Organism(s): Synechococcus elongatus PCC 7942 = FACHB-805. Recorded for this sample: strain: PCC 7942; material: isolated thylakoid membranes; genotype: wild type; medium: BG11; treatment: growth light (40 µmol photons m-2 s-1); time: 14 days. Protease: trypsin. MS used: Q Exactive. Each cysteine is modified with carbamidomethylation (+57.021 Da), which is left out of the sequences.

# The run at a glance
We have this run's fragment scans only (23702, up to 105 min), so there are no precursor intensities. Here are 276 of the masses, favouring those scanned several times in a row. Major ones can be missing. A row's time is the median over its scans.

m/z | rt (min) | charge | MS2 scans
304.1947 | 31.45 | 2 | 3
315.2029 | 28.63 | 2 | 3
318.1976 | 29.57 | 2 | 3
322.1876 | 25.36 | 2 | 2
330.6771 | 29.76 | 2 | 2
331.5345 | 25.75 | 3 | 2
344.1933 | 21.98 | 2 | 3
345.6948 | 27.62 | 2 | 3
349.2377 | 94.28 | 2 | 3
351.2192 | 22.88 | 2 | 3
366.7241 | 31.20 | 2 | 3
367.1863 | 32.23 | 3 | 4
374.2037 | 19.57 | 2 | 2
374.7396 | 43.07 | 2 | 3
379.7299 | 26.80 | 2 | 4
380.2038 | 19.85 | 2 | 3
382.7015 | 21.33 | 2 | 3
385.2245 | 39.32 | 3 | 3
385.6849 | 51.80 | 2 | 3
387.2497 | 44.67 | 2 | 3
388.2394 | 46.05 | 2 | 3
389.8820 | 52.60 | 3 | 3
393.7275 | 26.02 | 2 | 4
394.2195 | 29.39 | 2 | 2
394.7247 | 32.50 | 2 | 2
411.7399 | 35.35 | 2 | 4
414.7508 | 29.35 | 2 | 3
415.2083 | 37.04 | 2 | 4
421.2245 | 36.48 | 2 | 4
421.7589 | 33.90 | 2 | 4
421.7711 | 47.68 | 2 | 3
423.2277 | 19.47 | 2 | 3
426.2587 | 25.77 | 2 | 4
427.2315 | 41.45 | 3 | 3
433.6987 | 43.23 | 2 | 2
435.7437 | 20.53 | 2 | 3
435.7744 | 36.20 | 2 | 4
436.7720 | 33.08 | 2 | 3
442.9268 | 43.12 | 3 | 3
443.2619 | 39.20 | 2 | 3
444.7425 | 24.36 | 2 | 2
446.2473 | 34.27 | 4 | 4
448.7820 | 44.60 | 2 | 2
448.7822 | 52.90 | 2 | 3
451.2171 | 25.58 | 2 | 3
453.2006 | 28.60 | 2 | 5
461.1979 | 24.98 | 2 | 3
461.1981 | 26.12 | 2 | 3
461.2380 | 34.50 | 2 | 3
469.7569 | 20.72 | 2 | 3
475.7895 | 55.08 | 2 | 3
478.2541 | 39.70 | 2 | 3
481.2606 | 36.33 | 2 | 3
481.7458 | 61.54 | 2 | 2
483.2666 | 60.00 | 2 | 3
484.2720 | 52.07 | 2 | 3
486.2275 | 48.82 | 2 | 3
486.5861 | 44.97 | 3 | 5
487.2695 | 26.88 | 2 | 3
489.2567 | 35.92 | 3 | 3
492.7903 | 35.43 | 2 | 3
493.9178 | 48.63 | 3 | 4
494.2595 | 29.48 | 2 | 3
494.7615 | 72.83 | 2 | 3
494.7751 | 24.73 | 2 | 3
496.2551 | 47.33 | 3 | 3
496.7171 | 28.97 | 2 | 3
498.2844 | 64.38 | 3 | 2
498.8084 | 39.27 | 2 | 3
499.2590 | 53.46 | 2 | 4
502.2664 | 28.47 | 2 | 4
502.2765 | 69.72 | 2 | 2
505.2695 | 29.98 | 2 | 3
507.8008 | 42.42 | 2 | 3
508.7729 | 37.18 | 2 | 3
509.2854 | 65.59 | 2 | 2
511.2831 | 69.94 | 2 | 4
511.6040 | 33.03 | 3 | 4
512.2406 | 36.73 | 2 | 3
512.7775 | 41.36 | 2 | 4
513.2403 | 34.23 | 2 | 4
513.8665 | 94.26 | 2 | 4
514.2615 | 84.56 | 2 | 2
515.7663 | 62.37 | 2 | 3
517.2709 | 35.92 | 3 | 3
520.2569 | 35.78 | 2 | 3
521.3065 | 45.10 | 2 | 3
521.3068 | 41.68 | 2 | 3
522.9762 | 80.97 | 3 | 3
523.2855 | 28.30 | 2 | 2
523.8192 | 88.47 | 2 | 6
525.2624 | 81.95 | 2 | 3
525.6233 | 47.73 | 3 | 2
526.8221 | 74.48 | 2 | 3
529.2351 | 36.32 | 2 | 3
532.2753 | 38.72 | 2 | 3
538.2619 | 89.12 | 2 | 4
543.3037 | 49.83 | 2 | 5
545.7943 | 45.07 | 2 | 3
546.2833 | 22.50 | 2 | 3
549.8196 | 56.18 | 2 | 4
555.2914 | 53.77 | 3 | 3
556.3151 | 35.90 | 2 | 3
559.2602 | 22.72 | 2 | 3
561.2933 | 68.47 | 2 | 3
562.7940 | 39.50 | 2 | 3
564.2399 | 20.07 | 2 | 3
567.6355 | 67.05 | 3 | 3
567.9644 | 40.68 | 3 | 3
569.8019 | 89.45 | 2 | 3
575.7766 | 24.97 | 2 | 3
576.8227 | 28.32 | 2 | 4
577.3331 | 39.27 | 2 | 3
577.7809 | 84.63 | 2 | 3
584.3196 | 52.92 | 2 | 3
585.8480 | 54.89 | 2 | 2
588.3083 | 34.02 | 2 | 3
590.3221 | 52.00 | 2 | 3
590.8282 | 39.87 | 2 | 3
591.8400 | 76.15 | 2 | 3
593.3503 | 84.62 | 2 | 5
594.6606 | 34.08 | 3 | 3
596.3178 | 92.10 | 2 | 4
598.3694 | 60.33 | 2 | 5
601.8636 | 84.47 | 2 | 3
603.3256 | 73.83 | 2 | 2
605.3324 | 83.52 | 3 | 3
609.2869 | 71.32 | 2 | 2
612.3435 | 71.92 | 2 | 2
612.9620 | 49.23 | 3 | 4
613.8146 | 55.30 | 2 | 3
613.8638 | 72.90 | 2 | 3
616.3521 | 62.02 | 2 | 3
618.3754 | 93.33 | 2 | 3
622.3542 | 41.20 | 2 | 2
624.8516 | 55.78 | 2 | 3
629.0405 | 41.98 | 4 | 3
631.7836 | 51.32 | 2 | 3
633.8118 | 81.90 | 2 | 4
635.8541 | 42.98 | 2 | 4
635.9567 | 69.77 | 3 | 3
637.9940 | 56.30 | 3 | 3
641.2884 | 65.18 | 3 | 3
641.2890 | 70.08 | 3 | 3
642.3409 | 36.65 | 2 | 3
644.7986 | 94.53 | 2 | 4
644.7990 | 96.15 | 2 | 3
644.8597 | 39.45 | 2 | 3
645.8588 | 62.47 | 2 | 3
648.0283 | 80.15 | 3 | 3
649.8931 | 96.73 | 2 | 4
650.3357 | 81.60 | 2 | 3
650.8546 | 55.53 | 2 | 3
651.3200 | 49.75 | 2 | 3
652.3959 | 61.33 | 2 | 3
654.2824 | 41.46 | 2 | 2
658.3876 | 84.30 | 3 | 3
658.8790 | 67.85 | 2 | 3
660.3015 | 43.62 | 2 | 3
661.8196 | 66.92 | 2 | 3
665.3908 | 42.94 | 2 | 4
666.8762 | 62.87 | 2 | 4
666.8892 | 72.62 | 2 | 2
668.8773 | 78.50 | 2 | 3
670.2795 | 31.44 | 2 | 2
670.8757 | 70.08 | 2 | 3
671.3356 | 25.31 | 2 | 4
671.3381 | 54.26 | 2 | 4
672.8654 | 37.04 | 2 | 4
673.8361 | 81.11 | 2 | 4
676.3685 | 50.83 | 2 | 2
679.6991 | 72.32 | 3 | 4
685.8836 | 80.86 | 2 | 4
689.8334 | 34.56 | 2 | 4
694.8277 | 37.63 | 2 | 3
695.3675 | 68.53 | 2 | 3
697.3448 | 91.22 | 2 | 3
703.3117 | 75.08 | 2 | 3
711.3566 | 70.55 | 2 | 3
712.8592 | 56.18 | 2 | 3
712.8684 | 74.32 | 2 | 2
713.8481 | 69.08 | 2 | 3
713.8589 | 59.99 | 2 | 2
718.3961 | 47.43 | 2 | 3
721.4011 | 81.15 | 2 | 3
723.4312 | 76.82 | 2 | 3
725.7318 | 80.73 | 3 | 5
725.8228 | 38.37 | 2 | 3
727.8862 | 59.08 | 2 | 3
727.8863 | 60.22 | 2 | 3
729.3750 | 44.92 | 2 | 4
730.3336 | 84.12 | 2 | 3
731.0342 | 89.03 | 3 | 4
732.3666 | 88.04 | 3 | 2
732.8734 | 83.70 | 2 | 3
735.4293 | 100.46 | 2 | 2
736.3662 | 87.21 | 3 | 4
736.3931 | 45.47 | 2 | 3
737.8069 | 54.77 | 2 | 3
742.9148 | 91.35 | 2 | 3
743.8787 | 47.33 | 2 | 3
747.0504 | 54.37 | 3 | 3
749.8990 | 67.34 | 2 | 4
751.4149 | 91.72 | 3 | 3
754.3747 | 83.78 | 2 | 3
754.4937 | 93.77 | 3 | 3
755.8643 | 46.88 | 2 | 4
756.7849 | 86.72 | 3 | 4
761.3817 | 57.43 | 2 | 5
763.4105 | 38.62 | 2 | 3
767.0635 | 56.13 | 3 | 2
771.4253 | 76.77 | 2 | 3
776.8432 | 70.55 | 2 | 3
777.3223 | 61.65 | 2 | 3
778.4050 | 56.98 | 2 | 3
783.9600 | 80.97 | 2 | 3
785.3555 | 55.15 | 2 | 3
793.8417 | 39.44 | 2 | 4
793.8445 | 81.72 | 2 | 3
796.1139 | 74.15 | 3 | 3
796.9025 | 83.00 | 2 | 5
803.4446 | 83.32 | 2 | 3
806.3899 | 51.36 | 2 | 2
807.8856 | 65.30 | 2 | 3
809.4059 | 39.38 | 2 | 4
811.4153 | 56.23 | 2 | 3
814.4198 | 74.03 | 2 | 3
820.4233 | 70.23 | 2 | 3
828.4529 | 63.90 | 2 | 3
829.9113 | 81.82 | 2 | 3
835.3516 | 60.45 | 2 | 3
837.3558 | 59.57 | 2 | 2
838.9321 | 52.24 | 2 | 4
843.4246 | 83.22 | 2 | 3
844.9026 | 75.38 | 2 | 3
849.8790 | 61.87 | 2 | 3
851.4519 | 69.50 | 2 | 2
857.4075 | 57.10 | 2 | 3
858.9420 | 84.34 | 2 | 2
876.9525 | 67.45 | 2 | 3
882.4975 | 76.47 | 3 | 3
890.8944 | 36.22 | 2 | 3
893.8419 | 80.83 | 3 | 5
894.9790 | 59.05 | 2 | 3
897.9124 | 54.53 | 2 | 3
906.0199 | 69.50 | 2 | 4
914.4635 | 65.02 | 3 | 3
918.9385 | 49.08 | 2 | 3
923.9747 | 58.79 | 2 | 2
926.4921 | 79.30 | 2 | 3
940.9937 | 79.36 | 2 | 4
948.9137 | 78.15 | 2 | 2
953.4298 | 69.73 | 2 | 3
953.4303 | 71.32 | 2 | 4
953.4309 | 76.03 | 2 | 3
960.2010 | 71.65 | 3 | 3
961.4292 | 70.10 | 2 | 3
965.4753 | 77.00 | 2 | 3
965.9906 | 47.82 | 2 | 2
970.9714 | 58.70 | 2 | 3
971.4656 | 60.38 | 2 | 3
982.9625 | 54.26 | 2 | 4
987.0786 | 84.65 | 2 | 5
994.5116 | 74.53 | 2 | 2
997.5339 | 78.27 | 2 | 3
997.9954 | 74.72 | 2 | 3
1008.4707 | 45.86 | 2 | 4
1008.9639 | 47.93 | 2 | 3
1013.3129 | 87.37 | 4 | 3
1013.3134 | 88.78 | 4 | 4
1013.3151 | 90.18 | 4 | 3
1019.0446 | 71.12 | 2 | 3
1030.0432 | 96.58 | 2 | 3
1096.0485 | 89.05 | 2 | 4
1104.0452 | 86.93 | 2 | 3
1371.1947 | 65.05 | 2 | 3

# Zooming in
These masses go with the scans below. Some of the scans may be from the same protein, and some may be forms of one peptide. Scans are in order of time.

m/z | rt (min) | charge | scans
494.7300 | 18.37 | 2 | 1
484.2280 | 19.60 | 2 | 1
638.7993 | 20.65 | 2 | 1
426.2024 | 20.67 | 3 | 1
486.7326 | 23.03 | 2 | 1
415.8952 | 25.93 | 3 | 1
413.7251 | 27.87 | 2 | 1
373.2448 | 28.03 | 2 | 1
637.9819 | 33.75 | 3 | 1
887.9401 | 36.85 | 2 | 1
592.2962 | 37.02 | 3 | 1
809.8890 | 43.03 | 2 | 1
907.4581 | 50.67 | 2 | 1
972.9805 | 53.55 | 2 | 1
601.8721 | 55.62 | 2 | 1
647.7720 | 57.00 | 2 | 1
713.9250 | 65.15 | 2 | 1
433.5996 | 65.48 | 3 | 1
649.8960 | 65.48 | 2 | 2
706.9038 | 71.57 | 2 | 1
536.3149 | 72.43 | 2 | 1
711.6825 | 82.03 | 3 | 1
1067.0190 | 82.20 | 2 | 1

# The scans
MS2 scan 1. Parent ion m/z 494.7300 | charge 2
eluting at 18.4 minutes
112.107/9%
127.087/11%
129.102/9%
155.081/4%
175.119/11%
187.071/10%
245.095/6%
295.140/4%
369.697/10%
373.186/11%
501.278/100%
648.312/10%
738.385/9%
Marked peaks:
175.119 → y_1 +R
501.278 → y_4 +PQT
648.312 → y_5 +M[+15.9949]
373.186 → y_6++ +P
187.071 → b_2 +AD
738.385 → y_7-CH4SO
127.087 → int GP-CO
155.081 → int GP
245.095 → int PM[+15.9949]
Suggested sequence: ADGPM[+15.9949]PQTR (99%)
Protein: Elongation factor Tu (tuf, P33171)

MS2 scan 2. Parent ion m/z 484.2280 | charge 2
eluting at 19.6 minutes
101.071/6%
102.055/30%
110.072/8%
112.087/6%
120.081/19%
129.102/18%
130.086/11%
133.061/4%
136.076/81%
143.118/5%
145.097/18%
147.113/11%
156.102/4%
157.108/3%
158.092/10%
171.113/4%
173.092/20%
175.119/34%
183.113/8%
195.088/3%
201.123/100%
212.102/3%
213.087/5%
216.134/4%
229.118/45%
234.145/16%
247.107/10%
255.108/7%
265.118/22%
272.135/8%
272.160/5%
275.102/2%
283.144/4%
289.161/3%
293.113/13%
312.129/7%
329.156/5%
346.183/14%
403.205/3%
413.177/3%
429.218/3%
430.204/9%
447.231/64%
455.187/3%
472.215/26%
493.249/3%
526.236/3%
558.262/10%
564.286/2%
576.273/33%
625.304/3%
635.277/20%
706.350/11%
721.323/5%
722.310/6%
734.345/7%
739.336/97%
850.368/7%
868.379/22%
Marked peaks:
175.119 → y_1 +R
289.161 → y_2 +N
346.183 → y_3 +G
447.231 → y_4 +T
576.273 → y_5 +E
739.336 → y_6 +Y
868.379 → y_7 +E
229.118 → b_2 +VE
157.108 → y_1-H2O
158.092 → y_1-NH3
272.135 → y_2-NH3
329.156 → y_3-NH3
429.218 → y_4-H2O
430.204 → y_4-NH3
558.262 → y_5-H2O
721.323 → y_6-H2O
722.310 → y_6-NH3
850.368 → y_7-H2O
201.123 → a_2
265.118 → int EY-CO
275.102 → int EY-H2O
293.113 → int EY
102.055 → imm. E
112.087 → imm. R-NH3
136.076 → imm. Y
Suggested sequence: VEYETGNR (99%)
Protein: Elongation factor Tu (tuf, P33171)

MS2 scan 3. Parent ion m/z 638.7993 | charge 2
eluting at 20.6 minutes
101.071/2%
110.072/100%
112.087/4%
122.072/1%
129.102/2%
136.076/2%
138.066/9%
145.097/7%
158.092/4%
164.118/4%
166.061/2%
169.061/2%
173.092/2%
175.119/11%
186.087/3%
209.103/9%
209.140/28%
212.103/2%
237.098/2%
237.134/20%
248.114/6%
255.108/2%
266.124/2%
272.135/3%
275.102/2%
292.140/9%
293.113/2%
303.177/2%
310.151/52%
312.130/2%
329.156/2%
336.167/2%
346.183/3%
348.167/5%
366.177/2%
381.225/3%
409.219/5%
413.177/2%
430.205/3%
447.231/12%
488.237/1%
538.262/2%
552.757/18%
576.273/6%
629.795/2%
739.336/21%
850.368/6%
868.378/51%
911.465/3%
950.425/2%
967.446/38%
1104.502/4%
Relative to scan 2, this peptide measures about 309.14 Da heavier. The peaks in common include that scan's y_1, y_3, y_4, y_5, y_6 and y_7. Shifted by that mass: scan 2's b_2 to 538.262 (b_5 here).
Marked peaks:
175.119 → y_1 +R
346.183 → y_3 +GN
447.231 → y_4 +T
576.273 → y_5 +E
739.336 → y_6 +Y
868.378 → y_7 +E
967.446 → y_8 +V
1104.502 → y_9 +H
552.757 → y_9++
173.092 → b_2 +TA
310.151 → b_3 +H
409.219 → b_4 +V
538.262 → b_5 +E
158.092 → y_1-NH3
272.135 → y_2-NH3
329.156 → y_3-NH3
430.205 → y_4-NH3
850.368 → y_7-H2O
950.425 → y_8-NH3
292.140 → b_3-H2O
145.097 → a_2
381.225 → a_4
629.795 → p-H2O++
209.103 → int AH
209.140 → int HV-CO
237.134 → int HV
275.102 → int EY-H2O
293.113 → int EY
348.167 → int HVE-H2O
366.177 → int HVE
110.072 → imm. H
112.087 → imm. R-NH3
136.076 → imm. Y
Suggested sequence: TAHVEYETGNR (99%)
Protein: Elongation factor Tu (tuf, P33171)

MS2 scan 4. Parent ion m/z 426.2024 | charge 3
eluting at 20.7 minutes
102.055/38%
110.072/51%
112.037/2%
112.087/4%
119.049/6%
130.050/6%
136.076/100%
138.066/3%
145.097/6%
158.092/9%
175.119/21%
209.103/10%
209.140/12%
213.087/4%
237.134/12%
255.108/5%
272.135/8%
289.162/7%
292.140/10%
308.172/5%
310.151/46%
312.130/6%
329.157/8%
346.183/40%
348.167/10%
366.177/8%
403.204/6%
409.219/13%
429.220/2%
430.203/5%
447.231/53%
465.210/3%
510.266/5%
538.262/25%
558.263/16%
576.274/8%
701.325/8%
Same neutral mass as scan 3, at another charge and at about the same time. The peaks in common include scan 3's b_3, b_4, b_5, y_1, y_3, y_4 and y_5.
Marked peaks:
175.119 → y_1 +R
289.162 → y_2 +N
346.183 → y_3 +G
447.231 → y_4 +T
576.274 → y_5 +E
310.151 → b_3 +TAH
409.219 → b_4 +V
538.262 → b_5 +E
701.325 → b_6 +Y
158.092 → y_1-NH3
272.135 → y_2-NH3
329.157 → y_3-NH3
429.220 → y_4-H2O
430.203 → y_4-NH3
558.263 → y_5-H2O
292.140 → b_3-H2O
145.097 → a_2
510.266 → a_5
209.103 → int AH
209.140 → int HV-CO
237.134 → int HV
308.172 → int AHV
348.167 → int HVE-H2O
366.177 → int HVE
102.055 → imm. E
110.072 → imm. H
112.087 → imm. R-NH3
136.076 → imm. Y
Suggested sequence: TAHVEYETGNR (99%)
Protein: Elongation factor Tu (tuf, P33171)

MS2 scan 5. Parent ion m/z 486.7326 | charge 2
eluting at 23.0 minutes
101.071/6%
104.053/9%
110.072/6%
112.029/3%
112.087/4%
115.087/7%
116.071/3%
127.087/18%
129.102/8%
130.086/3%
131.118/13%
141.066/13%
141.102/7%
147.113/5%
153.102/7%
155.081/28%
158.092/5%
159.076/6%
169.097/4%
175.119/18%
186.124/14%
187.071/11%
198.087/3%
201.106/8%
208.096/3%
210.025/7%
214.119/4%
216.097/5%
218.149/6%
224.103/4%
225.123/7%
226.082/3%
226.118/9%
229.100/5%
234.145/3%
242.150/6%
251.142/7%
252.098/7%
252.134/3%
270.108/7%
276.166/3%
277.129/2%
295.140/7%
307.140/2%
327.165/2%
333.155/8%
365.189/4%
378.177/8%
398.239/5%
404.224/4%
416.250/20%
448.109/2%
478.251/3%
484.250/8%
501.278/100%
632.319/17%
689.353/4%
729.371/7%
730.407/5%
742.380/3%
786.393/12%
Relative to scan 1, the neutral mass is about 15.99 Da lighter. Recurring here: that scan's b_2, y_1 and y_4. Shifted by that mass, divided by the ion's charge: that scan's y_5 to 632.319, y_6++ to 365.189.
Marked peaks:
175.119 → y_1 +R
276.166 → y_2 +T
404.224 → y_3 +Q
501.278 → y_4 +P
251.142 → y_4++
632.319 → y_5 +M
729.371 → y_6 +P
365.189 → y_6++
786.393 → y_7 +G
187.071 → b_2 +AD
158.092 → y_1-NH3
484.250 → y_4-NH3
226.082 → b_3-H2O
159.076 → a_2
216.097 → a_3
127.087 → int GP-CO
155.081 → int GP
201.106 → int PM-CO
226.118 → int PQ
229.100 → int PM
270.108 → int DGP
327.165 → int PQT
101.071 → imm. Q
104.053 → imm. M
112.087 → imm. R-NH3
Suggested sequence: ADGPMPQTR (99%)
Protein: Elongation factor Tu (tuf, P33171)

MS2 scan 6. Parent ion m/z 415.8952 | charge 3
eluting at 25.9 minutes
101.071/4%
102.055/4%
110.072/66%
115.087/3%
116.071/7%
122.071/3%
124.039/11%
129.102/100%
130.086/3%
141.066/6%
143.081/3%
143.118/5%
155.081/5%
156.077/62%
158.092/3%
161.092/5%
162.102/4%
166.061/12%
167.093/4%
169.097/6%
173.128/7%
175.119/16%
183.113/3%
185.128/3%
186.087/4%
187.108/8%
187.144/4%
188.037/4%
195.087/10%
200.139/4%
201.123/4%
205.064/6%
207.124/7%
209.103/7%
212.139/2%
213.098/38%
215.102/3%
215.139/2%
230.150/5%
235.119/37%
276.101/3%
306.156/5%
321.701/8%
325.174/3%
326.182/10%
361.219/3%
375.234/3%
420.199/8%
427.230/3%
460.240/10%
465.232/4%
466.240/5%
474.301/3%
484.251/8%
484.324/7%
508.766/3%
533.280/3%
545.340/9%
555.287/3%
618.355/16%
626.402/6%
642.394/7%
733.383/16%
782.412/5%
Marked peaks:
156.077 → y_1 +H
213.098 → y_2 +G
326.182 → y_3 +I
427.230 → y_4 +T
484.251 → y_5 +G
782.412 → y_8 +ANI
460.240 → y_9++ +H
508.766 → y_10++ +P
230.150 → b_2 +TK
325.174 → b_6++
195.087 → y_2-H2O
466.240 → y_5-H2O
212.139 → b_2-H2O
306.156 → int PHA
420.199 → int PHAN
533.280 → int PHANI
110.072 → imm. H
Suggested sequence: TKPHANIGTIGH (99%)
Protein: Elongation factor Tu (tuf, P33171)

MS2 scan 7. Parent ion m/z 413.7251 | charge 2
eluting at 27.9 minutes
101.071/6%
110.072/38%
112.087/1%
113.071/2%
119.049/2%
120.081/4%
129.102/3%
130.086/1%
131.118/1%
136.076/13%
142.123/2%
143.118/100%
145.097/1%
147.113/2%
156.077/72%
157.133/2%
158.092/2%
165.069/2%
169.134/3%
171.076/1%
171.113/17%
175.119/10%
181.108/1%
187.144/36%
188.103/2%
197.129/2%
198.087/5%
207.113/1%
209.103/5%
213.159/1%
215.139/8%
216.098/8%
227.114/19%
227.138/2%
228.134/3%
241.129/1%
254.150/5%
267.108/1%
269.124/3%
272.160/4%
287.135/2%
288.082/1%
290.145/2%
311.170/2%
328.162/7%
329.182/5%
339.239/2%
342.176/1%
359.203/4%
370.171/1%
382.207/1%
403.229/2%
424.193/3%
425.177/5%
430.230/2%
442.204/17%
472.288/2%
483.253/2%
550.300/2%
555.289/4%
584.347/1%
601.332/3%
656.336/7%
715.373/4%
Marked peaks:
156.077 → y_1 +H
227.114 → y_2 +A
328.162 → y_3 +T
442.204 → y_4 +N
555.289 → y_5 +I
656.336 → y_6 +T
171.113 → b_2 +GI
272.160 → b_3 +T
209.103 → y_2-H2O
424.193 → y_4-H2O
425.177 → y_4-NH3
254.150 → b_3-H2O
143.118 → a_2
187.144 → int IT-CO
188.103 → int NT-CO
197.129 → int IT-H2O
198.087 → int NT-H2O
215.139 → int IT
216.098 → int NT
228.134 → int IN
269.124 → int NTA-H2O
287.135 → int NTA
311.170 → int TIN-H2O
329.182 → int TIN
430.230 → int TINT
110.072 → imm. H
Suggested sequence: GITINTAH (99%)
Protein: Elongation factor Tu (tuf, P33171)

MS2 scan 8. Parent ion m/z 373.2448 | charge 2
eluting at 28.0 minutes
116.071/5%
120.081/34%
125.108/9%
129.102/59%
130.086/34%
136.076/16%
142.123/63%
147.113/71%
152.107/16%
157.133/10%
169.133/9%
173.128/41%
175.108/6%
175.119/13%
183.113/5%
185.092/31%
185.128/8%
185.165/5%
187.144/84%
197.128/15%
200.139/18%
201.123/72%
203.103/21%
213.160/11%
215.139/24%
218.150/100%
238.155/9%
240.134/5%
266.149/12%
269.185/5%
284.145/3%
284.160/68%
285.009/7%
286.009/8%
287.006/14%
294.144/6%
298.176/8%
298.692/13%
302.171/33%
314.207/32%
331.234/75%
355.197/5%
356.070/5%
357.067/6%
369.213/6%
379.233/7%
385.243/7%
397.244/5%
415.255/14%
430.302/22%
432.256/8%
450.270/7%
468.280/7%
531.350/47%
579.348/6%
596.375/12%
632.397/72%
Marked peaks:
147.113 → y_1 +K
218.150 → y_2 +A
331.234 → y_3 +L
430.302 → y_4 +V
531.350 → y_5 +T
632.397 → y_6 +T
215.139 → b_2 +IT
415.255 → b_4 +TV
129.102 → y_1-H2O
130.086 → y_1-NH3
200.139 → y_2-H2O
201.123 → y_2-NH3
314.207 → y_3-NH3
197.128 → b_2-H2O
298.176 → b_3-H2O
397.244 → b_4-H2O
187.144 → a_2
157.133 → int LA-CO
175.108 → int TT-CO
185.092 → int TT-H2O
185.128 → int LA
185.165 → int VL-CO
203.103 → int TT
213.160 → int VL
284.160 → int TTV-H2O
302.171 → int TTV
385.243 → int TVLA
Suggested sequence: ITTVLAK (99%)
Protein: Elongation factor Tu (tuf, P33171)

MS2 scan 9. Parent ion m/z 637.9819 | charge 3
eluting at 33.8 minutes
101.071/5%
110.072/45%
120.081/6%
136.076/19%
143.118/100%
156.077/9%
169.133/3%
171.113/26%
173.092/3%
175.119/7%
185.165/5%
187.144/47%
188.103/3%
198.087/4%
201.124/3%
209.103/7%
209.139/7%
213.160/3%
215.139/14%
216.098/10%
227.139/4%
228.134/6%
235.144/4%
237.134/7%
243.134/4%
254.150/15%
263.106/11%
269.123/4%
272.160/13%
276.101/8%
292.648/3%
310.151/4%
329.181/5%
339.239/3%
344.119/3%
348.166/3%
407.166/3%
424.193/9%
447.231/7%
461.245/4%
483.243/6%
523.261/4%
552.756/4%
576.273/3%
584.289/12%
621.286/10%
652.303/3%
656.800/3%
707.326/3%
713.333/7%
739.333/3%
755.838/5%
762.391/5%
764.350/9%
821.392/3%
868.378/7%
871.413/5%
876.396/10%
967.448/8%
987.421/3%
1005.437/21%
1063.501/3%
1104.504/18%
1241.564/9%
Relative to scan 7, this peptide measures about 1085.49 Da heavier. The peaks in common include that scan's b_2, b_3 and y_1.
Marked peaks:
156.077 → y_1 +H
483.243 → y_4 +GNR
584.289 → y_5 +T
292.648 → y_5++
713.333 → y_6 +E
876.396 → y_7 +Y
1005.437 → y_8 +E
1104.504 → y_9 +V
552.756 → y_9++
1241.564 → y_10 +H
621.286 → y_10++
656.800 → y_11++ +A
707.326 → y_12++ +T
764.350 → y_13++ +N
871.413 → y_15++ +TI
171.113 → b_2 +GI
272.160 → b_3 +T
348.166 → y_6-H2O++
987.421 → y_8-H2O
755.838 → y_13-NH3++
254.150 → b_3-H2O
143.118 → a_2
173.092 → int TA
187.144 → int IT-CO
188.103 → int NT-CO
198.087 → int NT-H2O
209.103 → int AH
209.139 → int HV-CO
215.139 → int IT
216.098 → int NT
228.134 → int IN
237.134 → int HV
310.151 → int TAH
329.181 → int TIN
424.193 → int NTAH
110.072 → imm. H
136.076 → imm. Y
Suggested sequence: GITINTAHVEYETGNRH (99%)
Protein: Elongation factor Tu (tuf, P33171)

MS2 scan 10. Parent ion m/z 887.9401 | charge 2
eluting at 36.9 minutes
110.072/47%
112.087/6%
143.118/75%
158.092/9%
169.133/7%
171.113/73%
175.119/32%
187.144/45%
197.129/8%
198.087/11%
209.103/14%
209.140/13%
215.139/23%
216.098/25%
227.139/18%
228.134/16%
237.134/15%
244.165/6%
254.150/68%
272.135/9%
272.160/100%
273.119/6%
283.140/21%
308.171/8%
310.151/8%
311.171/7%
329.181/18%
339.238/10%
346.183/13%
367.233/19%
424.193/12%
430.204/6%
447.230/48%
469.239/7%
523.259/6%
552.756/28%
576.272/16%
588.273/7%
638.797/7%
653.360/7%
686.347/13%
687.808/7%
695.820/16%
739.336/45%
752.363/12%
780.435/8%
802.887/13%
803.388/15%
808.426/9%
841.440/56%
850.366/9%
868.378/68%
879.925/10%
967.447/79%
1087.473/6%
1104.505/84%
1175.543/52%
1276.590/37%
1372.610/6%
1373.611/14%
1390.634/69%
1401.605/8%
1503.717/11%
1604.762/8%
Compared with scan 9, the neutral mass is about 137.06 Da lighter. Shared peaks include scan 9's b_2 and b_3. Moved by the same mass: that scan's y_4 to 346.183 (y_3 here), y_5 to 447.230 (y_4 here), y_6 to 576.272 (y_5 here), y_7 to 739.336 (y_6 here), y_8 to 868.378 (y_7 here).
Marked peaks:
175.119 → y_1 +R
346.183 → y_3 +GN
447.230 → y_4 +T
576.272 → y_5 +E
739.336 → y_6 +Y
868.378 → y_7 +E
967.447 → y_8 +V
1104.505 → y_9 +H
552.756 → y_9++
1175.543 → y_10 +A
588.273 → y_10++
1276.590 → y_11 +T
638.797 → y_11++
1390.634 → y_12 +N
695.820 → y_12++
1503.717 → y_13 +I
752.363 → y_13++
1604.762 → y_14 +T
802.887 → y_14++
171.113 → b_2 +GI
272.160 → b_3 +T
808.426 → b_8
158.092 → y_1-NH3
272.135 → y_2-NH3
430.204 → y_4-NH3
850.366 → y_7-H2O
1087.473 → y_9-NH3
1372.610 → y_12-H2O
1373.611 → y_12-NH3
254.150 → b_3-H2O
367.233 → b_4-H2O
653.360 → b_7-H2O
143.118 → a_2
244.165 → a_3
780.435 → a_8
187.144 → int IT-CO
197.129 → int IT-H2O
198.087 → int NT-H2O
209.103 → int AH
209.140 → int HV-CO
215.139 → int IT
216.098 → int NT
228.134 → int IN
237.134 → int HV
273.119 → int TGN
308.171 → int AHV
310.151 → int TAH
311.171 → int TIN-H2O
329.181 → int TIN
424.193 → int NTAH
110.072 → imm. H
112.087 → imm. R-NH3
803.388 → y_14++ 13C
Suggested sequence: GITINTAHVEYETGNR (99%)
Protein: Elongation factor Tu (tuf, P33171)

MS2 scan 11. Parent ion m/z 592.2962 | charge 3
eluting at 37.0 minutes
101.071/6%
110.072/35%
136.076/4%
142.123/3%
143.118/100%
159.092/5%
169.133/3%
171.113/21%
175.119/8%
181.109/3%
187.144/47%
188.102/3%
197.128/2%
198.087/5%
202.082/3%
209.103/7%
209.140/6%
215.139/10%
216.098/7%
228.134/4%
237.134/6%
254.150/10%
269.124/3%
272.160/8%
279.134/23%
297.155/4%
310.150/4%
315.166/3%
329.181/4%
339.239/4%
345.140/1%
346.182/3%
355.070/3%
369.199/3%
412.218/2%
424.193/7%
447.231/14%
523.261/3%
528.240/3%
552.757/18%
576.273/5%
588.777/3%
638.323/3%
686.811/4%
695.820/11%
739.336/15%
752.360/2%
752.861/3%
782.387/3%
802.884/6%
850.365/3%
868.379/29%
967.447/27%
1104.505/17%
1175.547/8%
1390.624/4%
Same neutral mass as scan 10, at another charge and at about the same time. Recurring here: that scan's y_8, y_9, y_9++, y_10, y_12, y_12++, y_13++ and y_14++.
Marked peaks:
175.119 → y_1 +R
346.182 → y_3 +GN
447.231 → y_4 +T
576.273 → y_5 +E
739.336 → y_6 +Y
868.379 → y_7 +E
967.447 → y_8 +V
1104.505 → y_9 +H
552.757 → y_9++
1175.547 → y_10 +A
1390.624 → y_12 +NT
695.820 → y_12++
752.360 → y_13++ +I
802.884 → y_14++ +T
171.113 → b_2 +GI
272.160 → b_3 +T
850.365 → y_7-H2O
686.811 → y_12-H2O++
254.150 → b_3-H2O
143.118 → a_2
181.109 → int AH-CO
187.144 → int IT-CO
188.102 → int NT-CO
197.128 → int IT-H2O
198.087 → int NT-H2O
209.103 → int AH
209.140 → int HV-CO
215.139 → int IT
216.098 → int NT
228.134 → int IN
237.134 → int HV
310.150 → int TAH
329.181 → int TIN
424.193 → int NTAH
110.072 → imm. H
136.076 → imm. Y
752.861 → y_13++ 13C
Suggested sequence: GITINTAHVEYETGNR (99%)
Protein: Elongation factor Tu (tuf, P33171)

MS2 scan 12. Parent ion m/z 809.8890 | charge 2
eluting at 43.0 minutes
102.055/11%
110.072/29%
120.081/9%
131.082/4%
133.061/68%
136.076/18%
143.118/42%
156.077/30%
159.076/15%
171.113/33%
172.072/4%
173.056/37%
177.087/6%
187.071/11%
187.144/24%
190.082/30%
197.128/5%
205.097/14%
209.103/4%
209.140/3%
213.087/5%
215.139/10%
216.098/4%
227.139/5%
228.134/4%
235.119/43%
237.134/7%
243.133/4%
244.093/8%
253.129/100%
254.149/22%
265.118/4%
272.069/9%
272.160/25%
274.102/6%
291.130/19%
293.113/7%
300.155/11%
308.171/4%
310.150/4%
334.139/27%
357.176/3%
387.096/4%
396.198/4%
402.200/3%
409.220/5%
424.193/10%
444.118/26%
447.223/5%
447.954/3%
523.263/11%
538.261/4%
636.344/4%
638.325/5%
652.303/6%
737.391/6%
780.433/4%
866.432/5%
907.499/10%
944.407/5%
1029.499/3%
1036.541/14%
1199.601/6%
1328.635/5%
Against scan 10, the neutral mass is about 156.10 Da lighter. Recurring here: scan 10's b_2 and b_3. Moved by the same mass: scan 10's y_3 to 190.082 (y_2 here), y_4 to 291.130 (y_3 here).
Marked peaks:
133.061 → y_1 +N
190.082 → y_2 +G
291.130 → y_3 +T
171.113 → b_2 +GI
272.160 → b_3 +T
907.499 → b_9
1036.541 → b_10 +E
1199.601 → b_11 +Y
1328.635 → b_12 +E
172.072 → y_2-H2O
173.056 → y_2-NH3
274.102 → y_3-NH3
254.149 → b_3-H2O
143.118 → a_2
131.082 → int TG-CO
159.076 → int TG
187.144 → int IT-CO
197.128 → int IT-H2O
209.103 → int AH
209.140 → int HV-CO
215.139 → int IT
216.098 → int NT
228.134 → int IN
237.134 → int HV
265.118 → int EY-CO
293.113 → int EY
308.171 → int AHV
310.150 → int TAH
409.220 → int TAHV
424.193 → int NTAH
102.055 → imm. E
110.072 → imm. H
136.076 → imm. Y
Suggested sequence: GITINTAHVEYETGN (98%)
Protein: Elongation factor Tu (tuf, P33171)

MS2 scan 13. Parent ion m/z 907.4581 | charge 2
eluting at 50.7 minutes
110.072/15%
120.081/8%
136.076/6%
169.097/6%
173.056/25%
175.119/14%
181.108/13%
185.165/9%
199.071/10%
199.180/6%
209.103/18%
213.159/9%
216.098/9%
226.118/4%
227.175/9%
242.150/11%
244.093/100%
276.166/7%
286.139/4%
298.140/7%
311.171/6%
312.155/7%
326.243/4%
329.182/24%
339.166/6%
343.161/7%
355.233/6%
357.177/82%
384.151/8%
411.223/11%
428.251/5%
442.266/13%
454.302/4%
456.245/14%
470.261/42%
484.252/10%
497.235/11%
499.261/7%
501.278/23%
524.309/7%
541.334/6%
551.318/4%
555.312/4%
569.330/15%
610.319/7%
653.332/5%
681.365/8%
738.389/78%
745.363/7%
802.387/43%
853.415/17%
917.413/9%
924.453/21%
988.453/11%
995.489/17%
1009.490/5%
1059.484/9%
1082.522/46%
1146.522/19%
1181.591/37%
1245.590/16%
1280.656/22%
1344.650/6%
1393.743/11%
Relative to scan 5, this peptide measures about 841.45 Da heavier. The peaks in common include scan 5's y_1, y_2 and y_4.
Marked peaks:
175.119 → y_1 +R
276.166 → y_2 +T
501.278 → y_4 +PQ
745.363 → y_6 +PM[+15.9949]
802.387 → y_7 +G
917.413 → y_8 +D
988.453 → y_9 +A
1059.484 → y_10 +A
1146.522 → y_11 +S
1245.590 → y_12 +V
1344.650 → y_13 +V
173.056 → b_2 +DG
244.093 → b_3 +A
357.177 → b_4 +I
470.261 → b_5 +L
569.330 → b_6 +V
484.252 → y_4-NH3
681.365 → y_6-CH4SO
738.389 → y_7-CH4SO
853.415 → y_8-CH4SO
924.453 → y_9-CH4SO
995.489 → y_10-CH4SO
1082.522 → y_11-CH4SO
1181.591 → y_12-CH4SO
1280.656 → y_13-CH4SO
1393.743 → y_14-CH4SO
339.166 → b_4-H2O
551.318 → b_6-H2O
216.098 → a_3
329.182 → a_4
442.266 → a_5
541.334 → a_6
185.165 → int LV-CO
199.180 → int IL-CO
213.159 → int LV
226.118 → int PQ
227.175 → int IL
242.150 → int GAI
326.243 → int ILV
355.233 → int GAIL
Suggested sequence: DGAILVVSAADGPM[+15.9949]PQTR (99%)
Protein: Elongation factor Tu (tuf, P33171)

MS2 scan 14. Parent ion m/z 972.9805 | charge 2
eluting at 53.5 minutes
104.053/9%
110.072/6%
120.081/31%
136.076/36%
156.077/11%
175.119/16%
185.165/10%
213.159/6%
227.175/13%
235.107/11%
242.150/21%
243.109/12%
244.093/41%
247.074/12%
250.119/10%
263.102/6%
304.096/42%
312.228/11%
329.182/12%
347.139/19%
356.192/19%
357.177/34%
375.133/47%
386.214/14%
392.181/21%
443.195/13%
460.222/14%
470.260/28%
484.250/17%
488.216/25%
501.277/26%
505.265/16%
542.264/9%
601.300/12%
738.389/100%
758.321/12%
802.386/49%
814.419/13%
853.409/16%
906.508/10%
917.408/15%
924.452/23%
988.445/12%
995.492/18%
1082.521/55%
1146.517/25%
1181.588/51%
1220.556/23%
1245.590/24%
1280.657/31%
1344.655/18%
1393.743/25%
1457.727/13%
Compared with scan 13, this peptide measures about 131.04 Da heavier. Recurring here: that scan's y_1, y_4, y_7, y_8, y_9, y_11, y_12 and y_13. Moved by the same mass: scan 13's b_2 to 304.096 (b_3 here), b_3 to 375.133 (b_4 here), b_4 to 488.216 (b_5 here), b_5 to 601.300 (b_6 here).
Marked peaks:
175.119 → y_1 +R
501.277 → y_4 +PQT
802.386 → y_7 +GPM[+15.9949]
917.408 → y_8 +D
988.445 → y_9 +A
1146.517 → y_11 +SA
1245.590 → y_12 +V
1344.655 → y_13 +V
1457.727 → y_14 +L
247.074 → b_2 +MD
304.096 → b_3 +G
375.133 → b_4 +A
488.216 → b_5 +I
601.300 → b_6 +L
386.214 → y_3-H2O
484.250 → y_4-NH3
738.389 → y_7-CH4SO
853.409 → y_8-CH4SO
924.452 → y_9-CH4SO
995.492 → y_10-CH4SO
1082.521 → y_11-CH4SO
1181.588 → y_12-CH4SO
1280.657 → y_13-CH4SO
1393.743 → y_14-CH4SO
347.139 → a_4
460.222 → a_5
242.150 → int GAI
244.093 → int DGA
312.228 → int LVV
329.182 → int VSAA
357.177 → int DGAI
104.053 → imm. M
Suggested sequence: MDGAILVVSAADGPM[+15.9949]PQTR (99%)
Protein: Elongation factor Tu (tuf, P33171)

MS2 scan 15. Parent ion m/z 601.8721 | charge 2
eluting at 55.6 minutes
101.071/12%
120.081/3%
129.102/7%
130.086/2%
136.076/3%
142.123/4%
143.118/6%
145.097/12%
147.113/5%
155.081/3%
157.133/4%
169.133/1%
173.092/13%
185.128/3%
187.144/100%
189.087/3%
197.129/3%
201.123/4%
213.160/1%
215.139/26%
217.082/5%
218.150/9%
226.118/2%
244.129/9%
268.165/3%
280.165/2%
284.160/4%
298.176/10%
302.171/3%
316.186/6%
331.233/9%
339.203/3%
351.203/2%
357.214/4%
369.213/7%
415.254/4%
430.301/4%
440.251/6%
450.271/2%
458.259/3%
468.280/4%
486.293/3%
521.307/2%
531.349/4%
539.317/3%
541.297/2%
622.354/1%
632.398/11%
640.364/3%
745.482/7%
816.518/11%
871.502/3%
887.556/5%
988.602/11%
Against scan 8, this peptide measures about 457.25 Da heavier. Shared peaks include scan 8's y_1, y_2, y_3, y_4, y_5 and y_6.
Marked peaks:
147.113 → y_1 +K
218.150 → y_2 +A
331.233 → y_3 +L
430.301 → y_4 +V
531.349 → y_5 +T
632.398 → y_6 +T
745.482 → y_7 +I
816.518 → y_8 +A
887.556 → y_9 +A
988.602 → y_10 +T
215.139 → b_2 +TL
316.186 → b_3 +T
458.259 → b_5 +AA
129.102 → y_1-H2O
130.086 → y_1-NH3
201.123 → y_2-NH3
486.293 → y_10-NH3++
197.129 → b_2-H2O
298.176 → b_3-H2O
369.213 → b_4-H2O
440.251 → b_5-H2O
187.144 → a_2
145.097 → int TA-CO
155.081 → int TA-H2O
157.133 → int AI-CO
173.092 → int TA
185.128 → int AI
213.160 → int VL
226.118 → int TAA-H2O
244.129 → int TAA
284.160 → int TTV-H2O
302.171 → int TTV
357.214 → int LTAA
415.254 → int ITTV
Suggested sequence: TLTAAITTVLAK (99%)
Protein: Elongation factor Tu (tuf, P33171)

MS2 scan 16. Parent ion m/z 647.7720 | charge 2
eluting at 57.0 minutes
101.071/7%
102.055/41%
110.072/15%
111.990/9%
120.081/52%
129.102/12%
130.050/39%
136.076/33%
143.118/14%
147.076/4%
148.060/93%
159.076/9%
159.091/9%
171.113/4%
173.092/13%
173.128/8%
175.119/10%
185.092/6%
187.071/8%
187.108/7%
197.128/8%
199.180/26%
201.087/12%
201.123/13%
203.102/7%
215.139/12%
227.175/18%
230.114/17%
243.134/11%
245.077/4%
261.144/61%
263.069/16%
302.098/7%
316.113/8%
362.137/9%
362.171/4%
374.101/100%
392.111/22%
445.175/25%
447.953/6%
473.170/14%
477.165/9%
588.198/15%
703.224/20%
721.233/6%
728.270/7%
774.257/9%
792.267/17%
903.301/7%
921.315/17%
Marked peaks:
148.060 → y_1 +E
261.144 → y_2 +L
245.077 → b_2 +ED
392.111 → b_3 +M[+15.9949]
721.233 → b_6 +VDD
792.267 → b_7 +A
921.315 → b_8 +E
130.050 → y_1-H2O
243.134 → y_2-H2O
374.101 → b_3-H2O
473.170 → b_4-H2O
588.198 → b_5-H2O
703.224 → b_6-H2O
728.270 → b_7-CH4SO
774.257 → b_7-H2O
903.301 → b_8-H2O
102.055 → a_1
159.076 → int DA-CO
173.092 → int AE-CO
187.071 → int DA
199.180 → int LL-CO
201.087 → int AE
227.175 → int LL
263.069 → int DM[+15.9949]
302.098 → int DDA
316.113 → int DAE
362.137 → int DM[+15.9949]V
477.165 → int DM[+15.9949]VD
Suggested sequence: EDM[+15.9949]VDDAELLE (99%)
Protein: Elongation factor Tu (tuf, P33171)

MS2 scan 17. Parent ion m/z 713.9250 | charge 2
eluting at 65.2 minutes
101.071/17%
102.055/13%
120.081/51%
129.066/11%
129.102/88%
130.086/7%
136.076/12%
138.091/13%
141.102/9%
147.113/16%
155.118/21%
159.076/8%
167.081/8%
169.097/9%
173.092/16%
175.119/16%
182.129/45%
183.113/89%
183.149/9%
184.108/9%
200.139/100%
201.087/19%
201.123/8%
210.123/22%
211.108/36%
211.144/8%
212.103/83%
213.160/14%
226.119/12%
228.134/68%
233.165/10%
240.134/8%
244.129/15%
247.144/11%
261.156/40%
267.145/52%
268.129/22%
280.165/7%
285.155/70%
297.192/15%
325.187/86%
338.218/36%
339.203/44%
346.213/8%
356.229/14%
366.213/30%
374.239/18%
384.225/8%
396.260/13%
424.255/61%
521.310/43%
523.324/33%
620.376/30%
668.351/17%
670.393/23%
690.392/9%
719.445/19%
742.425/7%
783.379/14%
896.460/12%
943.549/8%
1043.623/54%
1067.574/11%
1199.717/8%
Marked peaks:
147.113 → y_1 +K
261.156 → y_2 +N
374.239 → y_3 +L
521.310 → y_4 +F
620.376 → y_5 +V
719.445 → y_6 +V
1043.623 → y_9 +PNI
1199.717 → y_11 +GV
228.134 → b_2 +QV
285.155 → b_3 +G
384.225 → b_4 +V
129.102 → y_1-H2O
130.086 → y_1-NH3
244.129 → y_2-NH3
356.229 → y_3-H2O
210.123 → b_2-H2O
211.108 → b_2-NH3
267.145 → b_3-H2O
268.129 → b_3-NH3
366.213 → b_4-H2O
690.392 → b_7-H2O
101.071 → a_1
200.139 → a_2
184.108 → int PN-CO
212.103 → int PN
213.160 → int IV
247.144 → int VF
325.187 → int PNI
346.213 → int VVF
424.255 → int VPNI
523.324 → int PNIVV
670.393 → int PNIVVF
120.081 → imm. F
Suggested sequence: QVGVPNIVVFLNK (99%)
Protein: Elongation factor Tu (tuf, P33171)

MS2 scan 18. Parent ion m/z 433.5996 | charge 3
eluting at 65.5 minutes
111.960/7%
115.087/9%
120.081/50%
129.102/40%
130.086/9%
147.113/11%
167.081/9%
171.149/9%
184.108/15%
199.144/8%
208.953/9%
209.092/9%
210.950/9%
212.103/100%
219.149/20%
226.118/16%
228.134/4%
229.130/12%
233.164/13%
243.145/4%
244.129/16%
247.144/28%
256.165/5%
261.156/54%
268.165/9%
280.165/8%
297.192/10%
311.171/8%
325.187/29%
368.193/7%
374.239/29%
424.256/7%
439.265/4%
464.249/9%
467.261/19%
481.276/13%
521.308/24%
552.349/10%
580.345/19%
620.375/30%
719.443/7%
Against scan 17, the neutral mass is about 128.06 Da lighter. Shared peaks include that scan's y_1, y_2, y_3, y_4, y_5 and y_6. Moved by the same mass: scan 17's b_4 to 256.165 (b_3 here).
Marked peaks:
147.113 → y_1 +K
261.156 → y_2 +N
374.239 → y_3 +L
521.308 → y_4 +F
620.375 → y_5 +V
719.443 → y_6 +V
256.165 → b_3 +VGV
467.261 → b_5 +PN
580.345 → b_6 +I
130.086 → y_1-NH3
243.145 → y_2-H2O
244.129 → y_2-NH3
129.102 → a_2
439.265 → a_5
552.349 → a_6
171.149 → int VV-CO
184.108 → int PN-CO
199.144 → int VV
212.103 → int PN
219.149 → int VF-CO
228.134 → int NI
247.144 → int VF
311.171 → int VPN
325.187 → int PNI
368.193 → int GVPN
424.256 → int VPNI
120.081 → imm. F
Suggested sequence: VGVPNIVVFLNK (99%)
Protein: Elongation factor Tu (tuf, P33171)

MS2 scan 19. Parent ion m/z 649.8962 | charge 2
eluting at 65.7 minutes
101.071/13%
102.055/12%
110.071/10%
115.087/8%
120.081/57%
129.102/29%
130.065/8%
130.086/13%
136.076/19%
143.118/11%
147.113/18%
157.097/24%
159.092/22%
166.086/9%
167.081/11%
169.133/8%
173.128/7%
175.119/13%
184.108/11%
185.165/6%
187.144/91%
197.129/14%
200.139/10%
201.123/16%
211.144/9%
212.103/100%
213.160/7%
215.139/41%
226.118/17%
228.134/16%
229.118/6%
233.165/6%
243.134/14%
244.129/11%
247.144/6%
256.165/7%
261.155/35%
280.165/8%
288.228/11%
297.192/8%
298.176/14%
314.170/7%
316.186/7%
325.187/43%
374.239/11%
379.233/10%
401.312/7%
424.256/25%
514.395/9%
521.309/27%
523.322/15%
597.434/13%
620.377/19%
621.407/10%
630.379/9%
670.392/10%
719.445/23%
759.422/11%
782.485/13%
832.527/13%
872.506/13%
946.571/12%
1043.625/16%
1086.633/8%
The same neutral mass as scan 18, in a different charge state and at about the same time. Shared peaks include that scan's b_3, y_1, y_2, y_3, y_4, y_5 and y_6.
Marked peaks:
147.113 → y_1 +K
261.155 → y_2 +N
374.239 → y_3 +L
521.309 → y_4 +F
620.377 → y_5 +V
719.445 → y_6 +V
832.527 → y_7 +I
946.571 → y_8 +N
1043.625 → y_9 +P
157.097 → b_2 +VG
256.165 → b_3 +V
130.086 → y_1-NH3
244.129 → y_2-NH3
129.102 → a_2
325.187 → int PNI
424.256 → int VPNI
523.322 → int PNIVV
670.392 → int PNIVVF
120.081 → imm. F
Suggested sequence: VGVPNIVVFLNK (99%)
Protein: Elongation factor Tu (tuf, P33171)

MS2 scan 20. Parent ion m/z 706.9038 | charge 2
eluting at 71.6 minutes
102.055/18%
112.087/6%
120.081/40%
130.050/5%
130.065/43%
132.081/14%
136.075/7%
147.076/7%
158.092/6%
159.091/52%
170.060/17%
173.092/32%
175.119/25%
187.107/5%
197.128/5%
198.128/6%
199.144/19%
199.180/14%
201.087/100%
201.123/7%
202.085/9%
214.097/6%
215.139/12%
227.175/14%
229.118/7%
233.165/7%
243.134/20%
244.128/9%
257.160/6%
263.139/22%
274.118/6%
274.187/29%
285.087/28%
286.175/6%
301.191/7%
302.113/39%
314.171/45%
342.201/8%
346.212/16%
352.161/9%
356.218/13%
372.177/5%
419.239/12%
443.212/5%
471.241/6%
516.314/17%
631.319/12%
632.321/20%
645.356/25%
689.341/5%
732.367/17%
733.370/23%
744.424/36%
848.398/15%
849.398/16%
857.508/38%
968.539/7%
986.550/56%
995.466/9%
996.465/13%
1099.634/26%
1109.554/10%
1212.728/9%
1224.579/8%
Marked peaks:
175.119 → y_1 +R
274.187 → y_2 +V
516.314 → y_4 +LE
645.356 → y_5 +E
744.424 → y_6 +V
857.508 → y_7 +L
986.550 → y_8 +E
1099.634 → y_9 +L
1212.728 → y_10 +L
201.087 → b_2 +AE
314.171 → b_3 +L
158.092 → y_1-NH3
257.160 → y_2-NH3
968.539 → y_8-H2O
173.092 → a_2
286.175 → a_3
199.180 → int LL-CO
201.123 → int VE-CO
215.139 → int EL-CO
227.175 → int LL
229.118 → int VE
243.134 → int EL
342.201 → int ELV
356.218 → int ELL
372.177 → int ELE
471.241 → int ELVE
102.055 → imm. E
112.087 → imm. R-NH3
Suggested sequence: AELLELVELEVR (99%)
Protein: Elongation factor Tu (tuf, P33171)

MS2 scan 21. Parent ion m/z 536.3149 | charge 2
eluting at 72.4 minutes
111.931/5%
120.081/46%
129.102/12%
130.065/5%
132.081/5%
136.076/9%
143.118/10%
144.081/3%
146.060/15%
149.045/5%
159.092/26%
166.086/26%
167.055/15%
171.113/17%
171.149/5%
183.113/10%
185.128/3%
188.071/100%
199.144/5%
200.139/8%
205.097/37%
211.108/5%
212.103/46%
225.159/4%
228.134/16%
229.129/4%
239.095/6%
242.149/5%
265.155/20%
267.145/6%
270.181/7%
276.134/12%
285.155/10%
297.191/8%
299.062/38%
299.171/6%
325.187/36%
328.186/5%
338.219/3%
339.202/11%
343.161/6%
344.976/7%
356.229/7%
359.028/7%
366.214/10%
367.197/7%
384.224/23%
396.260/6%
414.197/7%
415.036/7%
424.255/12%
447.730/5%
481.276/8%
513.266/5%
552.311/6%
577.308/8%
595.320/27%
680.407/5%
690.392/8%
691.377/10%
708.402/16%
Against scan 17, the neutral mass is about 355.22 Da lighter. The peaks in common include that scan's b_2, b_3 and b_4. Shifted by that mass: that scan's y_4 to 166.086 (y_1 here), y_5 to 265.155 (y_2 here).
Marked peaks:
166.086 → y_1 +F
265.155 → y_2 +V
228.134 → b_2 +QV
285.155 → b_3 +G
384.224 → b_4 +V
481.276 → b_5 +P
595.320 → b_6 +N
708.402 → b_7 +I
211.108 → b_2-NH3
267.145 → b_3-H2O
366.214 → b_4-H2O
367.197 → b_4-NH3
577.308 → b_6-H2O
690.392 → b_7-H2O
691.377 → b_7-NH3
200.139 → a_2
356.229 → a_4
680.407 → a_7
325.187 → int PNI
424.255 → int VPNI
120.081 → imm. F
Suggested sequence: QVGVPNIVVF (99%)
Protein: Elongation factor Tu (tuf, P33171)

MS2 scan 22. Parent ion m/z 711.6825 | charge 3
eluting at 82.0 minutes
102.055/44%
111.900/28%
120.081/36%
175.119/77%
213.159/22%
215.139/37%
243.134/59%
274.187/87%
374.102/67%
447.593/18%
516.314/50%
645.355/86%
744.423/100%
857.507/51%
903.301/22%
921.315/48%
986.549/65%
Relative to scan 20, the neutral mass is about 720.23 Da heavier. Recurring here: scan 20's y_1, y_2, y_4, y_5, y_6, y_7 and y_8. Moved by the same mass: scan 20's b_2 to 921.315 (b_8 here).
Marked peaks:
175.119 → y_1 +R
274.187 → y_2 +V
516.314 → y_4 +LE
645.355 → y_5 +E
744.423 → y_6 +V
857.507 → y_7 +L
986.549 → y_8 +E
921.315 → b_8
374.102 → b_3-H2O
903.301 → b_8-H2O
102.055 → a_1
213.159 → int LV
215.139 → int EL-CO
243.134 → int EL
Suggested sequence: EDM[+15.9949]VDDAELLELVELEVR (90%)
Protein: Elongation factor Tu (tuf, P33171)

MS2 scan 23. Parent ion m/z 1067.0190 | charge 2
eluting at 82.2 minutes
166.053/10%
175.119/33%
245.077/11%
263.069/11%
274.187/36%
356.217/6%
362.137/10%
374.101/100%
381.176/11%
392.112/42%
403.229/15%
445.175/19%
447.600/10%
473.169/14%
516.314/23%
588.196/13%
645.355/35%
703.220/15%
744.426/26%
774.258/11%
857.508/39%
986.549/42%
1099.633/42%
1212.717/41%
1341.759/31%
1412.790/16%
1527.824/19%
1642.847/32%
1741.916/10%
Same neutral mass as scan 22, at another charge and at about the same time. Recurring here: that scan's y_1, y_2, y_4, y_5, y_6, y_7 and y_8.
Marked peaks:
175.119 → y_1 +R
274.187 → y_2 +V
403.229 → y_3 +E
516.314 → y_4 +L
645.355 → y_5 +E
744.426 → y_6 +V
857.508 → y_7 +L
986.549 → y_8 +E
1099.633 → y_9 +L
1212.717 → y_10 +L
1341.759 → y_11 +E
1412.790 → y_12 +A
1527.824 → y_13 +D
1642.847 → y_14 +D
1741.916 → y_15 +V
245.077 → b_2 +ED
392.112 → b_3 +M[+15.9949]
374.101 → b_3-H2O
473.169 → b_4-H2O
588.196 → b_5-H2O
703.220 → b_6-H2O
774.258 → b_7-H2O
263.069 → int DM[+15.9949]
356.217 → int ELL
362.137 → int DM[+15.9949]V
Suggested sequence: EDM[+15.9949]VDDAELLELVELEVR (99%)
Protein: Elongation factor Tu (tuf, P33171)

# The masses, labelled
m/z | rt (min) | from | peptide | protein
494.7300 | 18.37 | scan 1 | ADGPM[+15.9949]PQTR | tuf
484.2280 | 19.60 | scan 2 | VEYETGNR | tuf
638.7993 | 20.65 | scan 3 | TAHVEYETGNR | tuf
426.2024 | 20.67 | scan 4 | TAHVEYETGNR | tuf
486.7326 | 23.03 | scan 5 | ADGPMPQTR | tuf
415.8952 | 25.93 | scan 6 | TKPHANIGTIGH | tuf
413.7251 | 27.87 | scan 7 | GITINTAH | tuf
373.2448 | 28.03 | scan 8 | ITTVLAK | tuf
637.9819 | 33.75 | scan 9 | GITINTAHVEYETGNRH | tuf
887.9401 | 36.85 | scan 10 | GITINTAHVEYETGNR | tuf
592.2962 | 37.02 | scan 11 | GITINTAHVEYETGNR | tuf
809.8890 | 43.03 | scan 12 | GITINTAHVEYETGN | tuf
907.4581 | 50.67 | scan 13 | DGAILVVSAADGPM[+15.9949]PQTR | tuf
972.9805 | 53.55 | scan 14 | MDGAILVVSAADGPM[+15.9949]PQTR | tuf
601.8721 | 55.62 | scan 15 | TLTAAITTVLAK | tuf
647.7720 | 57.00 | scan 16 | EDM[+15.9949]VDDAELLE | tuf
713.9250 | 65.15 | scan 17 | QVGVPNIVVFLNK | tuf
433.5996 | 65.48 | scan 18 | VGVPNIVVFLNK | tuf
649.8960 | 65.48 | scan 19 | VGVPNIVVFLNK | tuf
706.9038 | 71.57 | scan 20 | AELLELVELEVR | tuf
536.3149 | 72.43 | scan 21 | QVGVPNIVVF | tuf
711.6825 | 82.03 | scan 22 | EDM[+15.9949]VDDAELLELVELEVR | tuf
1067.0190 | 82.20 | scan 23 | EDM[+15.9949]VDDAELLELVELEVR | tuf

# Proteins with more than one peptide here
- Scans 1, 2, 3, 4, 5, 6, 7, 8, 9, 10, 11, 12, 13, 14, 15, 16, 17, 18, 19, 20, 21, 22 and 23: 18 peptides of Elongation factor Tu (tuf, P33171). These scans cover residues 9-20, 27-38, 60-76, 99-117 and 125-155 of its 409 residues.